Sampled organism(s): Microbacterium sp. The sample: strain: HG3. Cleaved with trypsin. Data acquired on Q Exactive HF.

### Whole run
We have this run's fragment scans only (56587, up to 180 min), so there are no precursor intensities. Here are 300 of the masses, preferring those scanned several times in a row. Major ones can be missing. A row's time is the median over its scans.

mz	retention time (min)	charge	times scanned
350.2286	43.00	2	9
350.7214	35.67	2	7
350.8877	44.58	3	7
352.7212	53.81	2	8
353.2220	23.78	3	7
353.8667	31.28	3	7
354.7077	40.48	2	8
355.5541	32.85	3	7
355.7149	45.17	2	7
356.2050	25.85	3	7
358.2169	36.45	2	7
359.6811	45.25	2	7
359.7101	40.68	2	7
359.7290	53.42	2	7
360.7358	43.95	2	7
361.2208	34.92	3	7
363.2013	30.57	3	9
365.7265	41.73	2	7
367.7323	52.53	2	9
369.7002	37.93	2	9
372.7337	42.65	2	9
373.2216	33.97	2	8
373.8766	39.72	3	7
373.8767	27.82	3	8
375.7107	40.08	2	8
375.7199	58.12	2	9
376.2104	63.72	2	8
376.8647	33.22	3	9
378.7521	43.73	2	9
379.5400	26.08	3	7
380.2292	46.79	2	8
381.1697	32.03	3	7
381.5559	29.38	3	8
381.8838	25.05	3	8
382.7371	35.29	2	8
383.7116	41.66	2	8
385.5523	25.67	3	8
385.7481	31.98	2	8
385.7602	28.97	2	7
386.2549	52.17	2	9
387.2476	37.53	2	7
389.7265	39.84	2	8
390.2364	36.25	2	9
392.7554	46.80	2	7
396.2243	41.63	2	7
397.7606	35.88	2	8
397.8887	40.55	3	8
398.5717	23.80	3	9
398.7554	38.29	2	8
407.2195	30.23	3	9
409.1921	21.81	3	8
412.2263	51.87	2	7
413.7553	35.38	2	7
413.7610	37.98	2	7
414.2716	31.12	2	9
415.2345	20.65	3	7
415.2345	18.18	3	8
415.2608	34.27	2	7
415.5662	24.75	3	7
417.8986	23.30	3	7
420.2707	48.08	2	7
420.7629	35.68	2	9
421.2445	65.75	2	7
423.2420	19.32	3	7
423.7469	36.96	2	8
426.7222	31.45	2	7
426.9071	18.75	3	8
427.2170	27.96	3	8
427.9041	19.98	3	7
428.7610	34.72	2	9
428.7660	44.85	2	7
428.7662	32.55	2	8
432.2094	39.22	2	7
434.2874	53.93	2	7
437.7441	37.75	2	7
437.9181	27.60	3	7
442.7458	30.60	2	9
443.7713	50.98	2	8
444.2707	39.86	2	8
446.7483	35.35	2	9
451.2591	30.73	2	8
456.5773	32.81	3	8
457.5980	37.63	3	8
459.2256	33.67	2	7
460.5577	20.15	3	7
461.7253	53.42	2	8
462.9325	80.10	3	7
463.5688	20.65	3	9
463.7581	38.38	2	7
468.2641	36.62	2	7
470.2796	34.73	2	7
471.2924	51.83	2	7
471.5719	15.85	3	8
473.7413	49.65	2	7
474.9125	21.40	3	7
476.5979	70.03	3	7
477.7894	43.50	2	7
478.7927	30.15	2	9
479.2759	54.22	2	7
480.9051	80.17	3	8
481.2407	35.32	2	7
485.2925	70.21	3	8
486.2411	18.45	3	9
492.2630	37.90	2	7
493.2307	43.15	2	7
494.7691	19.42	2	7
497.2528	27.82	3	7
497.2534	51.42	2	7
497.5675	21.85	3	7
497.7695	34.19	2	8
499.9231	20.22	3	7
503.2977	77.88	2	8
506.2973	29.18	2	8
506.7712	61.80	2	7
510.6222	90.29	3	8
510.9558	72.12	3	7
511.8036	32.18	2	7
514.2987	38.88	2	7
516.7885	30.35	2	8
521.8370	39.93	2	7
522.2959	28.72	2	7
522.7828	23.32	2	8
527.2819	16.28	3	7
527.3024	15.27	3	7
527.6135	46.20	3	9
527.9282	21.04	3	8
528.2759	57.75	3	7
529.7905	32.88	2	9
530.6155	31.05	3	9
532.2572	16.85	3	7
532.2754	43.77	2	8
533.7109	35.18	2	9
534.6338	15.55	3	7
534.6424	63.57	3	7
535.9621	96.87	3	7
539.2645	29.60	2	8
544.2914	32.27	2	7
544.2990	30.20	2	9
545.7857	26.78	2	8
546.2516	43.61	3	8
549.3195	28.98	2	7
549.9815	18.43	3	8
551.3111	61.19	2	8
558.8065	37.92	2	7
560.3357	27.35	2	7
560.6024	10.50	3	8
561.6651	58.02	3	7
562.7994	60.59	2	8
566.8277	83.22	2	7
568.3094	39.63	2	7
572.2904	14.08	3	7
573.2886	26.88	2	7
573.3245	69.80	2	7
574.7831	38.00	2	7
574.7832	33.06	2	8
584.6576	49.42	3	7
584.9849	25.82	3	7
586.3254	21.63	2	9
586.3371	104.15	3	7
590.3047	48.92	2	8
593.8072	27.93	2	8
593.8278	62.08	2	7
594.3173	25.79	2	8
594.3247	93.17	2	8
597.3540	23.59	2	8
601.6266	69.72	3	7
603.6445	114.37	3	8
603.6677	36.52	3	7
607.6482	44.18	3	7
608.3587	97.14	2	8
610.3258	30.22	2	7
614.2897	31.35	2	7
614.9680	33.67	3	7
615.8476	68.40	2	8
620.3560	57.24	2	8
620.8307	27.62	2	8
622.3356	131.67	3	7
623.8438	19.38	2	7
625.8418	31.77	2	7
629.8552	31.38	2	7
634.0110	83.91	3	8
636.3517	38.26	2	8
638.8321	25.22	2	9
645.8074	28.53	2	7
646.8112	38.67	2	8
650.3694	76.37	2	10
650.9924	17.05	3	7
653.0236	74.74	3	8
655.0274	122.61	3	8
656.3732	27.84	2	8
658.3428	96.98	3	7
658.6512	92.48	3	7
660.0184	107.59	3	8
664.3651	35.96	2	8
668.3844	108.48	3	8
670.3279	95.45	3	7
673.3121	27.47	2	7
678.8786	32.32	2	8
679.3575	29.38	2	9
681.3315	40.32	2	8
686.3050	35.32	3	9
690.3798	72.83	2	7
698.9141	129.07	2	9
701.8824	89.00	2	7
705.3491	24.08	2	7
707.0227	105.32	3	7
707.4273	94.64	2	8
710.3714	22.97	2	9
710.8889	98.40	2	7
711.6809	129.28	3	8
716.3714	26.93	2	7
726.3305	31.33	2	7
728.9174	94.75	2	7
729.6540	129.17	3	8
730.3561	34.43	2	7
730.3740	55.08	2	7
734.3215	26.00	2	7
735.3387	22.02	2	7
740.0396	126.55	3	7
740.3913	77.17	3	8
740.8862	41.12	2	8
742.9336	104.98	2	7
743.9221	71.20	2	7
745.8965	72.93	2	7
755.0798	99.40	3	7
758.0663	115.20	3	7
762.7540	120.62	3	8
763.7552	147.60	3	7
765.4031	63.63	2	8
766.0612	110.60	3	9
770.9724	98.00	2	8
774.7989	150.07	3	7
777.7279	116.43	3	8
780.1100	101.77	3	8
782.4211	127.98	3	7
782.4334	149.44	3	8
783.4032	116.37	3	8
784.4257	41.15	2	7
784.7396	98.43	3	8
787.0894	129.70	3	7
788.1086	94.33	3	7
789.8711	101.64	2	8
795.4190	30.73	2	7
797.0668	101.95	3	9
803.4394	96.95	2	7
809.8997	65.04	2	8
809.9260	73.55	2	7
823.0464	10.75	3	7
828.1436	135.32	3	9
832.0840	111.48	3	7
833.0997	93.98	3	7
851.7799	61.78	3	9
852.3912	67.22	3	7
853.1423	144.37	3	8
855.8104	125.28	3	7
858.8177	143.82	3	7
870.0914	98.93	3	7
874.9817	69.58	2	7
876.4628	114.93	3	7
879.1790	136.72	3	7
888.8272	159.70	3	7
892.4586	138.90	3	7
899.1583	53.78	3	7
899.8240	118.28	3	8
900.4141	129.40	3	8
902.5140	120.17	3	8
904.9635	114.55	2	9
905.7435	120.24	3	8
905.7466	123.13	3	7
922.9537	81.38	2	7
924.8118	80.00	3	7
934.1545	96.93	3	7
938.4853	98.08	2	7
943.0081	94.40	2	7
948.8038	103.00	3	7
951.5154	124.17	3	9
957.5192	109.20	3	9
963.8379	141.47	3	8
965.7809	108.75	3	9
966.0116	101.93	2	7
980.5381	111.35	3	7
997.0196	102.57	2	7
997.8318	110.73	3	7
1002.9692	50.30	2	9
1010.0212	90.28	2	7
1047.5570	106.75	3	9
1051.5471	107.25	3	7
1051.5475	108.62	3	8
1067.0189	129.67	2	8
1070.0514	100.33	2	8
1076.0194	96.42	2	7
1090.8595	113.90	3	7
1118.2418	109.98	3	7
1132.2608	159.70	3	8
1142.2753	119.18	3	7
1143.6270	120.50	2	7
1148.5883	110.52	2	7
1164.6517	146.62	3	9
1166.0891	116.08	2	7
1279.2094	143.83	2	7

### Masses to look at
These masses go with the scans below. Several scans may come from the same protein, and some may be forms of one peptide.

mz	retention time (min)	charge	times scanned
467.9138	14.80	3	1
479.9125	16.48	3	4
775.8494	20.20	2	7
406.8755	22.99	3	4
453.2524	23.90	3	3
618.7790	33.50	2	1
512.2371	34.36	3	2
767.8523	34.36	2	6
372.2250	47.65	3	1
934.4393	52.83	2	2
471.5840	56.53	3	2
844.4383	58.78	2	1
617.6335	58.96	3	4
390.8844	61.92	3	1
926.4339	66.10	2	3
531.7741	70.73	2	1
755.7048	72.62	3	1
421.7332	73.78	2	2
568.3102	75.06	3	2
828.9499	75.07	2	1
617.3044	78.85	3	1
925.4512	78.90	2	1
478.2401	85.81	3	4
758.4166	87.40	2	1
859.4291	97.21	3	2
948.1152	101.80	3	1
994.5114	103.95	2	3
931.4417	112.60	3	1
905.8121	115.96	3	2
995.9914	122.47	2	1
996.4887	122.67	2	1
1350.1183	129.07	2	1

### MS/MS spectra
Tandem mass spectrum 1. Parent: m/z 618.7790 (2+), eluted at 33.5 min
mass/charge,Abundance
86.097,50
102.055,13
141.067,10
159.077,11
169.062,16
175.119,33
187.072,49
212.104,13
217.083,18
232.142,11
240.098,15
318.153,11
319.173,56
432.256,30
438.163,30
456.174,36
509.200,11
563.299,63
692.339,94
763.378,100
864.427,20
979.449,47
Top candidate: EGADTAEMLSGR (confident)
Source protein: Excinuclease ABC subunit UvrB (uvrB, A0ACD4BAM0, Microbacterium maritypicum)
Fragment matches: 86.097: immonium L/I; 102.055: a1; 159.077: a2; 169.062: b2-18; 175.119: y1; 187.072: b2; 217.083: internal-DT; 232.142: y2; 240.098: b3-18; 319.173: y3; 432.256: y4; 456.174: b5-18; 563.299: y5; 692.339: y6; 763.378: y7; 864.427: y8; 979.449: y9

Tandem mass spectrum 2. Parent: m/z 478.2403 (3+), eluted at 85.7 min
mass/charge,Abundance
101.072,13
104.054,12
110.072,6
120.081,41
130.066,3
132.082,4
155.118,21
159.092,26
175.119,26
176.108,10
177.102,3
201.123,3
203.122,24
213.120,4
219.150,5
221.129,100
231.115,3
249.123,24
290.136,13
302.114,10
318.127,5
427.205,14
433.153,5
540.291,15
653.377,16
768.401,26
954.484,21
Top candidate: TFVMWDIIHDR (fairly confident) or TFVMWDLIHDR (doubtful)
Source protein: DUF6421 family protein (NMQ05_14960, A0ACD4B4T4, Microbacterium maritypicum)
Fragment matches for the leading candidate: 104.054: immonium M; 110.072: immonium H; 120.081: immonium F; 159.092: immonium W; 175.119: y1; 221.129: a2; 231.115: b2-18; 249.123: b2; 302.114: internal-WD; 318.127: internal-MW; 427.205: y3; 433.153: internal-MWD; 540.291: y4; 653.377: y5; 768.401: y6; 954.484: y7

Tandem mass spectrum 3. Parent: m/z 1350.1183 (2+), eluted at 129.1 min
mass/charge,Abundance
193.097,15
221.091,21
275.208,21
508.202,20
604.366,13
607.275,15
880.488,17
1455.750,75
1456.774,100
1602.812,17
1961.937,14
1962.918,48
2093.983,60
Top candidate: GYTDAVMDDEFPLSMFFETLDKK (fairly confident)
Source protein: DUF6421 family protein (NMQ05_14960, A0ACD4B4T4, Microbacterium maritypicum)
Fragment matches: 193.097: a2; 221.091: b2; 275.208: y2; 508.202: b5; 604.366: y5; 607.275: b6; 880.488: y7; 1455.750: y12; 1602.812: y13; 1961.937: y16

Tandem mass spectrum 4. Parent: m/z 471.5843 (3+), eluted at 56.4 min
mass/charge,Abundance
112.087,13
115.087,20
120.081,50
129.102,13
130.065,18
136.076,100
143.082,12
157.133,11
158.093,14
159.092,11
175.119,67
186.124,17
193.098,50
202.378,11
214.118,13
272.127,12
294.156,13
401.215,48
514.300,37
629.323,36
Top candidate: AAAEITNLDLPER (confident)
Source protein: DUF6421 family protein (NMQ05_14960, A0ACD4B4T4, Microbacterium maritypicum)
Fragment matches: 112.087: immonium R-17; 115.087: a2; 143.082: b2; 158.093: y1-17; 175.119: y1; 186.124: a3; 214.118: b3; 401.215: y3; 514.300: y4; 629.323: y5

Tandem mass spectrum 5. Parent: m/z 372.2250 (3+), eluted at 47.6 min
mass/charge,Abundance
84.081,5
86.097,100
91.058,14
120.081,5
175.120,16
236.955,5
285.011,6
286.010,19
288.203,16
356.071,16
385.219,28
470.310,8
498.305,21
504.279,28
Top candidate: RVELLSELR (confident)
Source protein: Excinuclease ABC subunit UvrB (uvrB, A0ACD4BAM0, Microbacterium maritypicum)
Fragment matches: 86.097: immonium L/I; 120.081: b2-17^2; 175.120: y1; 288.203: y2; 385.219: b3; 470.310: a4; 498.305: b4; 504.279: y4

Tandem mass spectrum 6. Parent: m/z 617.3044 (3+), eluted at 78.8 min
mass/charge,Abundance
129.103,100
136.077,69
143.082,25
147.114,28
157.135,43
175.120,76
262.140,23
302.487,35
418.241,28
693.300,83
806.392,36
Top candidate: AADETGSVVTLIC(+57.02)DSGVR (fairly confident)
Fragment matches: 143.082: b2; 175.120: y1; 418.241: y4; 693.300: y6; 806.392: y7

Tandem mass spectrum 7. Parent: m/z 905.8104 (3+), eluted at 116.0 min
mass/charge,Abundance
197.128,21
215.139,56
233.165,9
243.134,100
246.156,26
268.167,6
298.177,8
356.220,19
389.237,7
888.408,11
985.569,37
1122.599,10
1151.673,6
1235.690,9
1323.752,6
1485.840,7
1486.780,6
Top candidate: IELFGDEIEALYSLHPLTGEVIEK (fairly confident)
Source protein: Excinuclease ABC subunit UvrB (uvrB, A0ACD4BAM0, Microbacterium maritypicum)
Fragment matches: 215.139: a2; 243.134: b2; 356.220: b3; 389.237: y3; 985.569: y9; 1122.599: y10; 1235.690: y11

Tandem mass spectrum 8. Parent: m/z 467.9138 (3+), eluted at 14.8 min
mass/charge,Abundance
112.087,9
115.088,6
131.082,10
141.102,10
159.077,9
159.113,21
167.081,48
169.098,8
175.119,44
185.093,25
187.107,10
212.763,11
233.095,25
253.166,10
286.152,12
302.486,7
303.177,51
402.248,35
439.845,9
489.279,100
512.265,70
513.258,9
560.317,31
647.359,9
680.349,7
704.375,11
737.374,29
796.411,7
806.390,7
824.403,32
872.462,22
Top candidate: EMLRPAGSASVQR (confident)
Fragment matches: 112.087: immonium R-17; 131.082: internal-SA-28; 141.102: internal-PA-28; 159.077: internal-SA; 159.113: internal-SV-28; 169.098: internal-PA; 175.119: y1; 187.107: internal-SV; 233.095: a2; 286.152: y2-17; 303.177: y2; 402.248: y3; 489.279: y4; 512.265: b4-18; 513.258: b4-17; 560.317: y5; 647.359: y6; 680.349: b6-18; 704.375: y7; 737.374: b7-18; 824.403: b8-18; 872.462: y9

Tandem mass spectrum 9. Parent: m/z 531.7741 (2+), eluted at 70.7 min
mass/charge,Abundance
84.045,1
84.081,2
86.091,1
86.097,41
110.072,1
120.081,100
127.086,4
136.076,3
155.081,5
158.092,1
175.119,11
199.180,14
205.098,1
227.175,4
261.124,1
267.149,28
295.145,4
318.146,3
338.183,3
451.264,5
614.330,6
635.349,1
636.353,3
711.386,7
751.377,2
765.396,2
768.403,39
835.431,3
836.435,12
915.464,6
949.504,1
Top candidate: FFGPYLYR (confident)
Source protein: Aspartate aminotransferase family protein (NMQ05_13280, A0ACD4B3J6, Microbacterium maritypicum)
Fragment matches: 86.097: immonium L/I; 120.081: immonium F; 127.086: internal-GP-28; 136.076: immonium Y; 155.081: internal-GP; 158.092: y1-17; 175.119: y1; 205.098: internal-FG; 261.124: internal-PY; 267.149: a2; 295.145: b2; 318.146: internal-GPY; 338.183: y2; 451.264: y3; 614.330: y4; 711.386: y5; 751.377: y6-17; 768.403: y6; 915.464: y7

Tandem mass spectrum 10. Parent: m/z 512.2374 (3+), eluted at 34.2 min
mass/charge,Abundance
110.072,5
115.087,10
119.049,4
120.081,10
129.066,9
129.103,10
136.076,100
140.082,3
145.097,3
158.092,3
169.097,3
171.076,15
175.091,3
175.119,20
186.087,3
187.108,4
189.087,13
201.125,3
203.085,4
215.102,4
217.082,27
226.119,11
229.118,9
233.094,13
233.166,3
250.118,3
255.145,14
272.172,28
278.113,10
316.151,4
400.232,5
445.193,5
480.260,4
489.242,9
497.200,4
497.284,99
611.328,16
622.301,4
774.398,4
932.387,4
Top candidate: TDVEMANYNPQPR (confident)
Fragment matches: 136.076: immonium Y; 158.092: y1-17; 175.091: internal-MA-28; 175.119: y1; 186.087: internal-AN; 187.108: internal-DV-28; 189.087: a2; 201.125: internal-VE-28; 203.085: internal-MA; 215.102: internal-DV; 217.082: b2; 226.119: internal-PQ; 229.118: internal-VE; 250.118: internal-NY-28; 255.145: y2-17; 272.172: y2; 278.113: internal-NY; 316.151: b3; 400.232: y3; 445.193: b4; 480.260: y4-17; 497.284: y4; 611.328: y5; 774.398: y6

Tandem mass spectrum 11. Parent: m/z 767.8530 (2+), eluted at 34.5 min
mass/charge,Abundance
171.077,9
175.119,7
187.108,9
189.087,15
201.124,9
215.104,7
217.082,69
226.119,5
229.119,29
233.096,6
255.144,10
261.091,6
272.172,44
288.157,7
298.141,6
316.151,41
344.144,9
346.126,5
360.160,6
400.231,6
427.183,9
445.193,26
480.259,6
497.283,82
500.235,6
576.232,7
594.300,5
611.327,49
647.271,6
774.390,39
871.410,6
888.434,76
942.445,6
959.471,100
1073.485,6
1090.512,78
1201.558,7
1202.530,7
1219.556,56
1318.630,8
The same neutral mass as scan 10, at another charge and at about the same time. Recurring here: scan 10's b3, b4, y1, y2, y3, y4, y5 and y6.
Top candidate: TDVEMANYNPQPR (confident)
Fragment matches: 175.119: y1; 187.108: internal-DV-28; 189.087: a2; 201.124: internal-VE-28; 215.104: internal-DV; 217.082: b2; 226.119: internal-PQ; 229.119: internal-VE; 233.096: internal-EM-28; 255.144: y2-17; 261.091: internal-EM; 272.172: y2; 288.157: a3; 298.141: b3-18; 316.151: b3; 344.144: internal-DVE; 360.160: internal-VEM; 400.231: y3; 427.183: b4-18; 445.193: b4; 480.259: y4-17; 497.283: y4; 576.232: b5; 594.300: y5-17; 611.327: y5; 647.271: b6; 774.390: y6; 871.410: y7-17; 888.434: y7; 942.445: y8-17; 959.471: y8; 1073.485: y9-17; 1090.512: y9; 1202.530: y10-17; 1219.556: y10; 1318.630: y11

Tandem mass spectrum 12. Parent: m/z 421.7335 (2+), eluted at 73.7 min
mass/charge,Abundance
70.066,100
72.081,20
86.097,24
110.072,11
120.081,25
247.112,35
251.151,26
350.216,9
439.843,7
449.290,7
Top candidate: HLVVFPM (fairly confident)
Source protein: DUF6421 family protein (NMQ05_14960, A0ACD4B4T4, Microbacterium maritypicum)
Fragment matches: 70.066: immonium P; 72.081: immonium V; 86.097: immonium L/I; 110.072: immonium H; 120.081: immonium F; 247.112: y2; 251.151: b2; 350.216: b3; 449.290: b4

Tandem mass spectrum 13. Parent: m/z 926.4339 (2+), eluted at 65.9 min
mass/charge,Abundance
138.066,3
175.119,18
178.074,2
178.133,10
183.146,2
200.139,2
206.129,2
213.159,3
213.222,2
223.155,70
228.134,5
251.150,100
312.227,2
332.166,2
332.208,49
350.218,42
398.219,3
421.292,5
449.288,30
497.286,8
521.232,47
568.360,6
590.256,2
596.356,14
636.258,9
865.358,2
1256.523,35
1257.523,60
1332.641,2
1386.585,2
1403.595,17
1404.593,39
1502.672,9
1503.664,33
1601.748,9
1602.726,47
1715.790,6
Compared with scan 12, this peptide measures about 1009.40 Da heavier. Shared peaks include that scan's b2, b3 and b4. Shifted by that mass: that scan's y2 to 1256.523 (y11 here).
Top candidate: HLVVFPMYTQN(+0.98)GSSDR (confident)
Source protein: DUF6421 family protein (NMQ05_14960, A0ACD4B4T4, Microbacterium maritypicum)
Fragment matches: 175.119: y1; 213.159: internal-LV; 223.155: a2; 251.150: b2; 312.227: internal-LVV; 332.208: b3-18; 350.218: b3; 421.292: a4; 449.288: b4; 521.232: y5; 568.360: a5; 596.356: b5; 636.258: y6; 865.358: y8; 1256.523: y11; 1403.595: y12; 1502.672: y13

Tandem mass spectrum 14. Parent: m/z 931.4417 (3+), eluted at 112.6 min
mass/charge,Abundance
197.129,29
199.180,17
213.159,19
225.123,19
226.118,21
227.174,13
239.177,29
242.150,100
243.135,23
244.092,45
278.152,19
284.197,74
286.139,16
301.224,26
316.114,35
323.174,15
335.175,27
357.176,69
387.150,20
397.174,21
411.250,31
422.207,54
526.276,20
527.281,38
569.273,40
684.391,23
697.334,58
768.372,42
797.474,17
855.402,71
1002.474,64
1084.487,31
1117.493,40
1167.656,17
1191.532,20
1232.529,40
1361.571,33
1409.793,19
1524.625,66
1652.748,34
Top candidate: GLLQDVADEAKKYEDDFSAGAFSGMK (confident)
Fragment matches: 199.180: internal-LL-28; 227.174: internal-LL; 242.150: internal-LQ; 244.092: internal-QD; 278.152: y2; 284.197: b3; 286.139: internal-DVA; 316.114: internal-ADE; 335.175: y3; 357.176: internal-LQD; 387.150: internal-ADEA; 422.207: y4; 527.281: b5; 569.273: y5; 697.334: y7; 768.372: y8; 855.402: y9; 1002.474: y10; 1117.493: y11; 1232.529: y12; 1361.571: y13; 1524.625: y14; 1652.748: y15

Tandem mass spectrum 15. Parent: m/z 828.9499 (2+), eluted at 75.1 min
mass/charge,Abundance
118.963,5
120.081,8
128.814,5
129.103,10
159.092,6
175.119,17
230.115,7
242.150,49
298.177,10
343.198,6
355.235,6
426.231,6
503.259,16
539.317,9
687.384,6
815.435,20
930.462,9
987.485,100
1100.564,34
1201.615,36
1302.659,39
Top candidate: GALLTTIGDQAIAAGER (confident)
Fragment matches: 175.119: y1; 242.150: b3; 355.235: b4; 503.259: y5; 539.317: b6-18; 687.384: y7; 815.435: y8; 930.462: y9; 987.485: y10; 1100.564: y11; 1201.615: y12; 1302.659: y13

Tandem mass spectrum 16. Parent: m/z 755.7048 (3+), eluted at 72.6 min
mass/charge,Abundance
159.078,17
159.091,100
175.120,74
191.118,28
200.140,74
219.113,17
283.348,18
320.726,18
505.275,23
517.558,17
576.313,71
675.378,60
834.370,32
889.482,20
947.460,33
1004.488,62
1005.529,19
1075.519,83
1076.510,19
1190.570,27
Top candidate: NIGRDYDLQWDDVVAQTTR (confident)
Fragment matches: 159.091: immonium W; 175.120: y1; 200.140: a2; 505.275: y4; 576.313: y5; 675.378: y6; 834.370: b7; 889.482: y8; 947.460: b8; 1004.488: y9; 1075.519: b9; 1190.570: y10

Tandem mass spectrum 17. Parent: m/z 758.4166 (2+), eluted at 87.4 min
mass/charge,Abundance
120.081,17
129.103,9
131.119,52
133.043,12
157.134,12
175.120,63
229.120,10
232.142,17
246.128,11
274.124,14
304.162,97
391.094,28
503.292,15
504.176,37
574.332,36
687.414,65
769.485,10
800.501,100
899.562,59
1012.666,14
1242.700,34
Top candidate: LC(+57.02)DDLVILAGGTIR (fairly confident) or LC(+57.02)DDLVIIAGGTIR (doubtful)
Source protein: ATP-binding cassette domain-containing protein (F6W70_01015, A0AAD3X5W7, Microbacterium maritypicum)
Fragment matches for the leading candidate: 133.043: immonium C(cam); 175.120: y1; 229.120: internal-DL; 246.128: a2; 274.124: b2; 391.094: internal-C(+57.02)DD; 503.292: y5; 504.176: b4; 574.332: y6; 687.414: y7; 800.501: y8; 899.562: y9; 1012.666: y10; 1242.700: y12

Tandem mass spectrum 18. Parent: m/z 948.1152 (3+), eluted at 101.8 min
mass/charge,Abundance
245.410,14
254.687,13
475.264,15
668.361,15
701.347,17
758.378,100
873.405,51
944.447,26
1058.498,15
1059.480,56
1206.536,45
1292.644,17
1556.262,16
Top candidate: TEPGVTVVDFEGGYALFDADGPETAQR as its M+1 isotope (fairly confident)
Source protein: ATP-binding cassette domain-containing protein (F6W70_01015, A0AAD3X5W7, Microbacterium maritypicum)
Fragment matches: 475.264: y4; 701.347: y6; 758.378: y7; 873.405: y8; 944.447: y9; 1059.480: y10; 1206.536: y11

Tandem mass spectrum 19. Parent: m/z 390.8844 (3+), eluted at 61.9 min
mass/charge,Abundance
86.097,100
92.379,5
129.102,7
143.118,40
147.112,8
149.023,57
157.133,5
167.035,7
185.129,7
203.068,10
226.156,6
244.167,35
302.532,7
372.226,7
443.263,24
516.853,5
Top candidate: GLSDEILAGAPK (fairly confident)
Source protein: DUF6421 family protein (NMQ05_14960, A0ACD4B4T4, Microbacterium maritypicum)
Fragment matches: 86.097: immonium L/I; 129.102: y1-18; 143.118: a2; 147.112: y1; 157.133: internal-LA-28; 185.129: internal-LA; 203.068: internal-SD; 226.156: y2-18; 244.167: y2; 372.226: y4; 443.263: y5

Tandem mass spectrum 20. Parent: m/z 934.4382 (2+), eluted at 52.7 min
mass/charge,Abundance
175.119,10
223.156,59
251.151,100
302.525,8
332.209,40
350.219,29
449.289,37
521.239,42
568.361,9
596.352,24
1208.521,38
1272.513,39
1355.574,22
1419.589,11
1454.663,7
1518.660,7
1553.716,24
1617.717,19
Relative to scan 13, this peptide measures about 16.01 Da heavier. Recurring here: that scan's b2, b3, b4, b5, y1 and y5. Moved by the same mass: that scan's y11 to 1272.513, y12 to 1419.589, y13 to 1518.660.
Top candidate: HLVVFPM(+15.99)YTQN(+0.98)GSSDR (fairly confident)
Source protein: DUF6421 family protein (NMQ05_14960, A0ACD4B4T4, Microbacterium maritypicum)
Fragment matches: 175.119: y1; 223.156: a2; 251.151: b2; 332.209: b3-18; 350.219: b3; 449.289: b4; 521.239: y5; 568.361: a5; 596.352: b5; 1208.521: y11-64; 1272.513: y11; 1419.589: y12; 1454.663: y13-64; 1518.660: y13; 1553.716: y14-64; 1617.717: y14

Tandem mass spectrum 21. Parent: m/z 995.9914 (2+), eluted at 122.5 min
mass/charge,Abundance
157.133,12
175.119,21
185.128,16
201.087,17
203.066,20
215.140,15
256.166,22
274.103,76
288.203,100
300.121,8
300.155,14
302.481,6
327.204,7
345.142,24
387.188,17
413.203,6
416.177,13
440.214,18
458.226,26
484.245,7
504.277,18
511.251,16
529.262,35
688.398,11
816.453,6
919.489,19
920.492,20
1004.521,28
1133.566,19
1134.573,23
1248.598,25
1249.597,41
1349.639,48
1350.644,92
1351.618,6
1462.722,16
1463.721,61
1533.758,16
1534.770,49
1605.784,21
Top candidate: SDALAALTDEGMQALTDLR (confident)
Fragment matches: 157.133: internal-AL-28; 175.119: y1; 185.128: internal-AL; 203.066: b2; 215.140: internal-LT; 256.166: internal-ALA; 274.103: b3; 288.203: y2; 300.155: internal-DAL; 327.204: internal-ALAA; 387.188: b4; 440.214: b5-18; 458.226: b5; 504.277: y4; 511.251: b6-18; 529.262: b6; 688.398: y6; 816.453: y7; 1004.521: y9; 1133.566: y10; 1134.573: y10 isotope; 1248.598: y11; 1349.639: y12; 1462.722: y13; 1533.758: y14

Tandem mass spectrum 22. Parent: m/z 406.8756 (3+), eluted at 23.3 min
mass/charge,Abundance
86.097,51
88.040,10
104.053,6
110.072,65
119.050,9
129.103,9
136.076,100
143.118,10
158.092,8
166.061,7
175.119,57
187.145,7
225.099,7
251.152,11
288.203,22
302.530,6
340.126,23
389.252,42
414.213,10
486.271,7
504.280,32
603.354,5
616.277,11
Top candidate: YLHSDVDTLR (confident)
Source protein: Excinuclease ABC subunit UvrB (uvrB, A0ACD4BAM0, Microbacterium maritypicum)
Fragment matches: 86.097: immonium L/I; 88.040: immonium D; 110.072: immonium H; 136.076: immonium Y; 158.092: y1-17; 175.119: y1; 225.099: internal-HS; 251.152: internal-LH; 288.203: y2; 340.126: internal-HSD; 389.252: y3; 414.213: b3; 486.271: y4-18; 504.280: y4; 603.354: y5; 616.277: b5

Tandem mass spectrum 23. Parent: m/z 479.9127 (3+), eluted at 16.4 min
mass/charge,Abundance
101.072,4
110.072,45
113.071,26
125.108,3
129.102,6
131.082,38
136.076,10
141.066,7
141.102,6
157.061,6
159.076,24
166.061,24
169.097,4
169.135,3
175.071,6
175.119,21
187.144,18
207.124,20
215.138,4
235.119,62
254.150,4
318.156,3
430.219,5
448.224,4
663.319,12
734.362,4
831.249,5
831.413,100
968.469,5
Top candidate: GTLTPHPASQW(+15.99)AR (leaning)
Source protein: DUF6421 family protein (NMQ05_14960, A0ACD4B4T4, Microbacterium maritypicum), if the peptide is right
Fragment matches: 101.072: immonium Q; 110.072: immonium H; 131.082: a2; 141.066: b2-18; 141.102: internal-PA-28; 159.076: b2; 169.097: internal-PA; 175.119: y1; 187.144: internal-TL-28; 207.124: internal-PH-28; 215.138: internal-TL; 235.119: internal-PH; 254.150: b3-18; 430.219: y3-18; 663.319: y5; 734.362: y6; 831.413: y7; 968.469: y8

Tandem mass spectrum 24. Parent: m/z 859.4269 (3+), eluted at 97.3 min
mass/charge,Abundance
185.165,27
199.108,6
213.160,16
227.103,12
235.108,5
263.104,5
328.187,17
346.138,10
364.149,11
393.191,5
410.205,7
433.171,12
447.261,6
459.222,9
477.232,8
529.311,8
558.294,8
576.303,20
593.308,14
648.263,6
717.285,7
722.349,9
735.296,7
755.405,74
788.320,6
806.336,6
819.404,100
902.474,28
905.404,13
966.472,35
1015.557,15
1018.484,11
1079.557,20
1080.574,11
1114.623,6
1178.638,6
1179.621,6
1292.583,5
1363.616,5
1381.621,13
Top candidate: LIDFTPGYDTNSAVLFPETVAM(+15.99)R as its M+3 isotope (leaning) or LIDFTPGYDTN(+0.98)SAVLFPETVAM(+15.99)R as its M+2 isotope (doubtful)
Source protein: a variant or close relative of DUF6421 family protein (NMQ05_14960, A0ACD4B4T4, Microbacterium maritypicum)
Fragment matches for the leading candidate: 346.138: internal-DFT-18; 364.149: internal-DFT; 393.191: y3; 410.205: y7^2; 433.171: internal-PGYD; 477.232: internal-IDFT; 529.311: y5-64; 593.308: y5; 648.263: internal-PGYDTN; 722.349: y6; 755.405: y7-64; 819.404: y7; 902.474: y8-64; 966.472: y8; 1015.557: y9-64; 1079.557: y9; 1114.623: y10-64

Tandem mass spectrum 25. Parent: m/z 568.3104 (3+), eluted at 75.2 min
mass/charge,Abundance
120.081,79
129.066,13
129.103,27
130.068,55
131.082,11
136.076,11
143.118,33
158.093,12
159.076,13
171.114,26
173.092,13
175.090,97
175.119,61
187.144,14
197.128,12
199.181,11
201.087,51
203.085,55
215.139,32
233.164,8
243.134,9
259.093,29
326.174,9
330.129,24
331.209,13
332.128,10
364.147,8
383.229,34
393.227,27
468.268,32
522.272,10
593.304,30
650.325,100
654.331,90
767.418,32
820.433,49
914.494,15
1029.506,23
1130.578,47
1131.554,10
Top candidate: PTALITGASAGLGAEFAR (fairly confident)
Source protein: SDR family oxidoreductase (F6W70_07000, A0AAD3X6B4, Microbacterium maritypicum)
Fragment matches: 120.081: immonium F; 158.093: y1-17; 171.114: a2; 175.119: y1; 383.229: b4; 393.227: y3; 522.272: y4; 593.304: y5; 650.325: y6; 820.433: y8

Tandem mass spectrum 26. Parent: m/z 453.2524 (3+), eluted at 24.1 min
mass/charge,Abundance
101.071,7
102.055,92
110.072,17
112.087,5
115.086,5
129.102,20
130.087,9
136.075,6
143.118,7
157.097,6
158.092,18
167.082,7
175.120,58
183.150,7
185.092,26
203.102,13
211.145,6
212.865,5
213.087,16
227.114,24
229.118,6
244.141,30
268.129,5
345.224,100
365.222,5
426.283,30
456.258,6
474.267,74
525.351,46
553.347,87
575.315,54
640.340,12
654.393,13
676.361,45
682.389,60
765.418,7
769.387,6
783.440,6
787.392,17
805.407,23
Top candidate: SRPLVETTEGIR (confident)
Source protein: Na+/H+ antiporter subunit A (NMQ05_00305, A0ACD4B6T3, Microbacterium maritypicum)
Fragment matches: 102.055: immonium E; 112.087: immonium R-17; 158.092: y1-17; 175.120: y1; 183.150: internal-PL-28; 185.092: internal-TT-18; 203.102: internal-TT; 211.145: internal-PL; 227.114: b2-17; 229.118: internal-VE; 244.141: b2; 345.224: y3; 456.258: y4-18; 474.267: y4; 525.351: a5; 553.347: b5; 575.315: y5; 654.393: a6; 676.361: y6; 682.389: b6; 783.440: b7; 787.392: y7-18; 805.407: y7

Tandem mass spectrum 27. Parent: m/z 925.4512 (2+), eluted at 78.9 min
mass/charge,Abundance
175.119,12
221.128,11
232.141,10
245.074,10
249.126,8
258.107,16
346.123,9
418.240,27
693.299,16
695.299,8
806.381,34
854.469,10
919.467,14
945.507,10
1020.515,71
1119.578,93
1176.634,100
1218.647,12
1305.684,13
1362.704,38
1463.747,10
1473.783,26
The same neutral mass as scan 6, at another charge and at about the same time. The peaks in common include scan 6's y1, y4, y6 and y7.
Top candidate: AADETGSVVTLIC(+57.02)DSGVR (confident)
Fragment matches: 175.119: y1; 245.074: internal-DE; 258.107: b3; 346.123: internal-DET; 418.240: y4; 693.299: y6; 806.381: y7; 919.467: y8; 1020.515: y9; 1119.578: y10; 1218.647: y11; 1305.684: y12; 1362.704: y13; 1463.747: y14

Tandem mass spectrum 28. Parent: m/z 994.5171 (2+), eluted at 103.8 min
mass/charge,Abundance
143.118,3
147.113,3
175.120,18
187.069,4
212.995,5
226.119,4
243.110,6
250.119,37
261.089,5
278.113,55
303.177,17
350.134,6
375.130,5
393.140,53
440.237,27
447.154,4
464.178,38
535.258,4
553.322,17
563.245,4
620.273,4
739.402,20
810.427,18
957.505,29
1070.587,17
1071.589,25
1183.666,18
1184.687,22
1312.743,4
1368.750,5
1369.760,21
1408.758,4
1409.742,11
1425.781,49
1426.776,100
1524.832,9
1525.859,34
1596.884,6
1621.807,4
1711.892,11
Top candidate: NYDAVGGQLLFAWLHQR (fairly confident)
Source protein: DUF6421 family protein (NMQ05_14960, A0ACD4B4T4, Microbacterium maritypicum)
Fragment matches: 175.120: y1; 243.110: internal-GGQ; 250.119: a2; 261.089: b2-17; 278.113: b2; 303.177: y2; 350.134: internal-YDA; 375.130: b3-18; 393.140: b3; 440.237: y3; 447.154: b4-17; 464.178: b4; 553.322: y4; 563.245: b5; 620.273: b6; 739.402: y5; 810.427: y6; 957.505: y7; 1070.587: y8; 1183.666: y9; 1368.750: y11; 1408.758: y12-17; 1425.781: y12; 1524.832: y13

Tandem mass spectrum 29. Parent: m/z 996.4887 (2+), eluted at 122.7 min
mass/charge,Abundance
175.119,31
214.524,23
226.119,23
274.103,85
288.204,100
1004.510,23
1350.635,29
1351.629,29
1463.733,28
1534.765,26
Top candidate: SDALAALTDEGMQ(+0.98)ALTDLR (tentative) or SDALAALTDEGMQALTDLR as its M+1 isotope (doubtful)
Fragment matches for the leading candidate: 175.119: y1; 274.103: b3; 288.204: y2; 1350.635: y12; 1351.629: y12 isotope; 1463.733: y13; 1534.765: y14

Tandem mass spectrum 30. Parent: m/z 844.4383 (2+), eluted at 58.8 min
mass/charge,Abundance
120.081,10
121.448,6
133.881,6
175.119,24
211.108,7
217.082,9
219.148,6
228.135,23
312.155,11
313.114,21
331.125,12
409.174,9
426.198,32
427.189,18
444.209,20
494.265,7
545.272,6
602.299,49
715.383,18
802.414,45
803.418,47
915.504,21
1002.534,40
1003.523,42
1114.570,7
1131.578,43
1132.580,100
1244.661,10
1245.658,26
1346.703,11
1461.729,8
Top candidate: LNDTIESLSLGNQQR (confident)
Source protein: ATP-binding cassette domain-containing protein (F6W70_01015, A0AAD3X5W7, Microbacterium maritypicum)
Fragment matches: 175.119: y1; 211.108: b2-17; 217.082: internal-DT; 228.135: b2; 313.114: internal-NDT-18; 331.125: internal-NDT; 426.198: b4-18; 427.189: b4-17; 444.209: b4; 545.272: y4; 602.299: y5; 715.383: y6; 802.414: y7; 915.504: y8; 1002.534: y9; 1131.578: y10; 1244.661: y11

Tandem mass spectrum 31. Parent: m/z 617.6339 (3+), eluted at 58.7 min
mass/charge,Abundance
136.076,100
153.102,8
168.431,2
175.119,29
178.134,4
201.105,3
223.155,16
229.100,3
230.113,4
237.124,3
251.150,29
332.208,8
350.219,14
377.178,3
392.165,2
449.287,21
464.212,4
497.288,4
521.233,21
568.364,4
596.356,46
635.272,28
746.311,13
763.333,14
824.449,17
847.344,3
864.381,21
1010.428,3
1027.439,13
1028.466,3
Against scan 13, this peptide measures about 0.97 Da lighter. Recurring here: scan 13's b2, b3, b4, b5, y1 and y5. Shifted by that mass: that scan's y6 to 635.272, y8 to 864.381.
Top candidate: HLVVFPMYTQNGSSDR (confident)
Source protein: DUF6421 family protein (NMQ05_14960, A0ACD4B4T4, Microbacterium maritypicum)
Fragment matches: 136.076: immonium Y; 175.119: y1; 201.105: internal-PM-28; 223.155: a2; 229.100: internal-PM; 230.113: internal-TQ; 251.150: b2; 332.208: b3-18; 350.219: b3; 377.178: y3; 392.165: internal-PMY; 449.287: b4; 464.212: y4; 521.233: y5; 568.364: a5; 596.356: b5; 635.272: y6; 746.311: y7-17; 763.333: y7; 824.449: b7; 864.381: y8; 1027.439: y9

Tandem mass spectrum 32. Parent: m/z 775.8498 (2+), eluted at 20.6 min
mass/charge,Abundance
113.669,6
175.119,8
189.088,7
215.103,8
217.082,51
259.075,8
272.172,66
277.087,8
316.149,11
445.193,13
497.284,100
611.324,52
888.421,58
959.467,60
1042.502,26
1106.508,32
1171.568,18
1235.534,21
Relative to scan 11, the neutral mass is about 15.99 Da heavier. Shared peaks include that scan's b3, b4, y1, y2, y4, y5, y7 and y8. Moved by the same mass: that scan's y9 to 1106.508, y10 to 1235.534.
Top candidate: TDVEM(+15.99)ANYNPQPR (confident)
Fragment matches: 175.119: y1; 189.088: a2; 215.103: internal-DV; 217.082: b2; 259.075: internal-EM(+15.99)-18; 272.172: y2; 277.087: internal-EM(+15.99); 316.149: b3; 445.193: b4; 497.284: y4; 611.324: y5; 888.421: y7; 959.467: y8; 1042.502: y9-64; 1106.508: y9; 1235.534: y10

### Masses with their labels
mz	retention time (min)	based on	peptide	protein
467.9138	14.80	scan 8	EMLRPAGSASVQR	-
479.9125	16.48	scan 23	GTLTPHPASQW(+15.99)AR (uncertain)	DUF6421 family protein (A0ACD4B4T4), if the peptide is right
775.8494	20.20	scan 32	TDVEM(+15.99)ANYNPQPR	-
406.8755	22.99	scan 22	YLHSDVDTLR	uvrB
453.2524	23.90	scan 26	SRPLVETTEGIR	Na+/H+ antiporter subunit A (A0ACD4B6T3)
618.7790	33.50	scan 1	EGADTAEMLSGR	uvrB
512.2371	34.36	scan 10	TDVEMANYNPQPR	-
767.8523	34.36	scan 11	TDVEMANYNPQPR	-
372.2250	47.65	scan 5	RVELLSELR	uvrB
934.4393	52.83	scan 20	HLVVFPM(+15.99)YTQN(+0.98)GSSDR	DUF6421 family protein (A0ACD4B4T4)
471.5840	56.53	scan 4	AAAEITNLDLPER	DUF6421 family protein (A0ACD4B4T4)
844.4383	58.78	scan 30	LNDTIESLSLGNQQR	ATP-binding cassette domain-containing protein (A0AAD3X5W7)
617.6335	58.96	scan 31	HLVVFPMYTQNGSSDR	DUF6421 family protein (A0ACD4B4T4)
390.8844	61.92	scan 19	GLSDEILAGAPK	DUF6421 family protein (A0ACD4B4T4)
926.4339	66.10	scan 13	HLVVFPMYTQN(+0.98)GSSDR	DUF6421 family protein (A0ACD4B4T4)
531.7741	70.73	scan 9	FFGPYLYR	Aspartate aminotransferase family protein (A0ACD4B3J6)
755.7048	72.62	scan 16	NIGRDYDLQWDDVVAQTTR	-
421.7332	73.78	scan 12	HLVVFPM	DUF6421 family protein (A0ACD4B4T4)
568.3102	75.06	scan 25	PTALITGASAGLGAEFAR	SDR family oxidoreductase (A0AAD3X6B4)
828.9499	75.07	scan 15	GALLTTIGDQAIAAGER	-
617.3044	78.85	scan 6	AADETGSVVTLIC(+57.02)DSGVR	-
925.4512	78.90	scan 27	AADETGSVVTLIC(+57.02)DSGVR	-
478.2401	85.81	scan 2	TFVMWDIIHDR	DUF6421 family protein (A0ACD4B4T4)
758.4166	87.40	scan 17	LC(+57.02)DDLVILAGGTIR	ATP-binding cassette domain-containing protein (A0AAD3X5W7)
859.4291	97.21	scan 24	LIDFTPGYDTNSAVLFPETVAM(+15.99)R as its M+3 isotope (uncertain)	a variant or close relative of DUF6421 family protein (A0ACD4B4T4)
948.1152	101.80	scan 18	TEPGVTVVDFEGGYALFDADGPETAQR as its M+1 isotope	ATP-binding cassette domain-containing protein (A0AAD3X5W7)
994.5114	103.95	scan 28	NYDAVGGQLLFAWLHQR	DUF6421 family protein (A0ACD4B4T4)
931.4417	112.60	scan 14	GLLQDVADEAKKYEDDFSAGAFSGMK	-
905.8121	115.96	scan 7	IELFGDEIEALYSLHPLTGEVIEK	uvrB
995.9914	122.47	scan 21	SDALAALTDEGMQALTDLR	-
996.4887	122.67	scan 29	SDALAALTDEGMQ(+0.98)ALTDLR (only a guess)	-
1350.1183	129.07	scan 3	GYTDAVMDDEFPLSMFFETLDKK	DUF6421 family protein (A0ACD4B4T4)

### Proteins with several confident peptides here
- Scans 1, 5, 7 and 22: 4 peptides of Excinuclease ABC subunit UvrB (uvrB, A0ACD4BAM0, Microbacterium maritypicum). These scans cover residues 218-241, 478-496 and 606-617 of its 690 residues.
- Scans 2, 3, 4, 12, 13, 19, 20, 24, 28 and 31: 8 peptides of DUF6421 family protein (NMQ05_14960, A0ACD4B4T4, Microbacterium maritypicum) or of its close relatives. Scan 23 may belong here too.
- Scans 17, 18 and 30: 3 peptides of ATP-binding cassette domain-containing protein (F6W70_01015, A0AAD3X5W7, Microbacterium maritypicum). These scans cover residues 123-137, 195-208 and 238-264 of its 294 residues.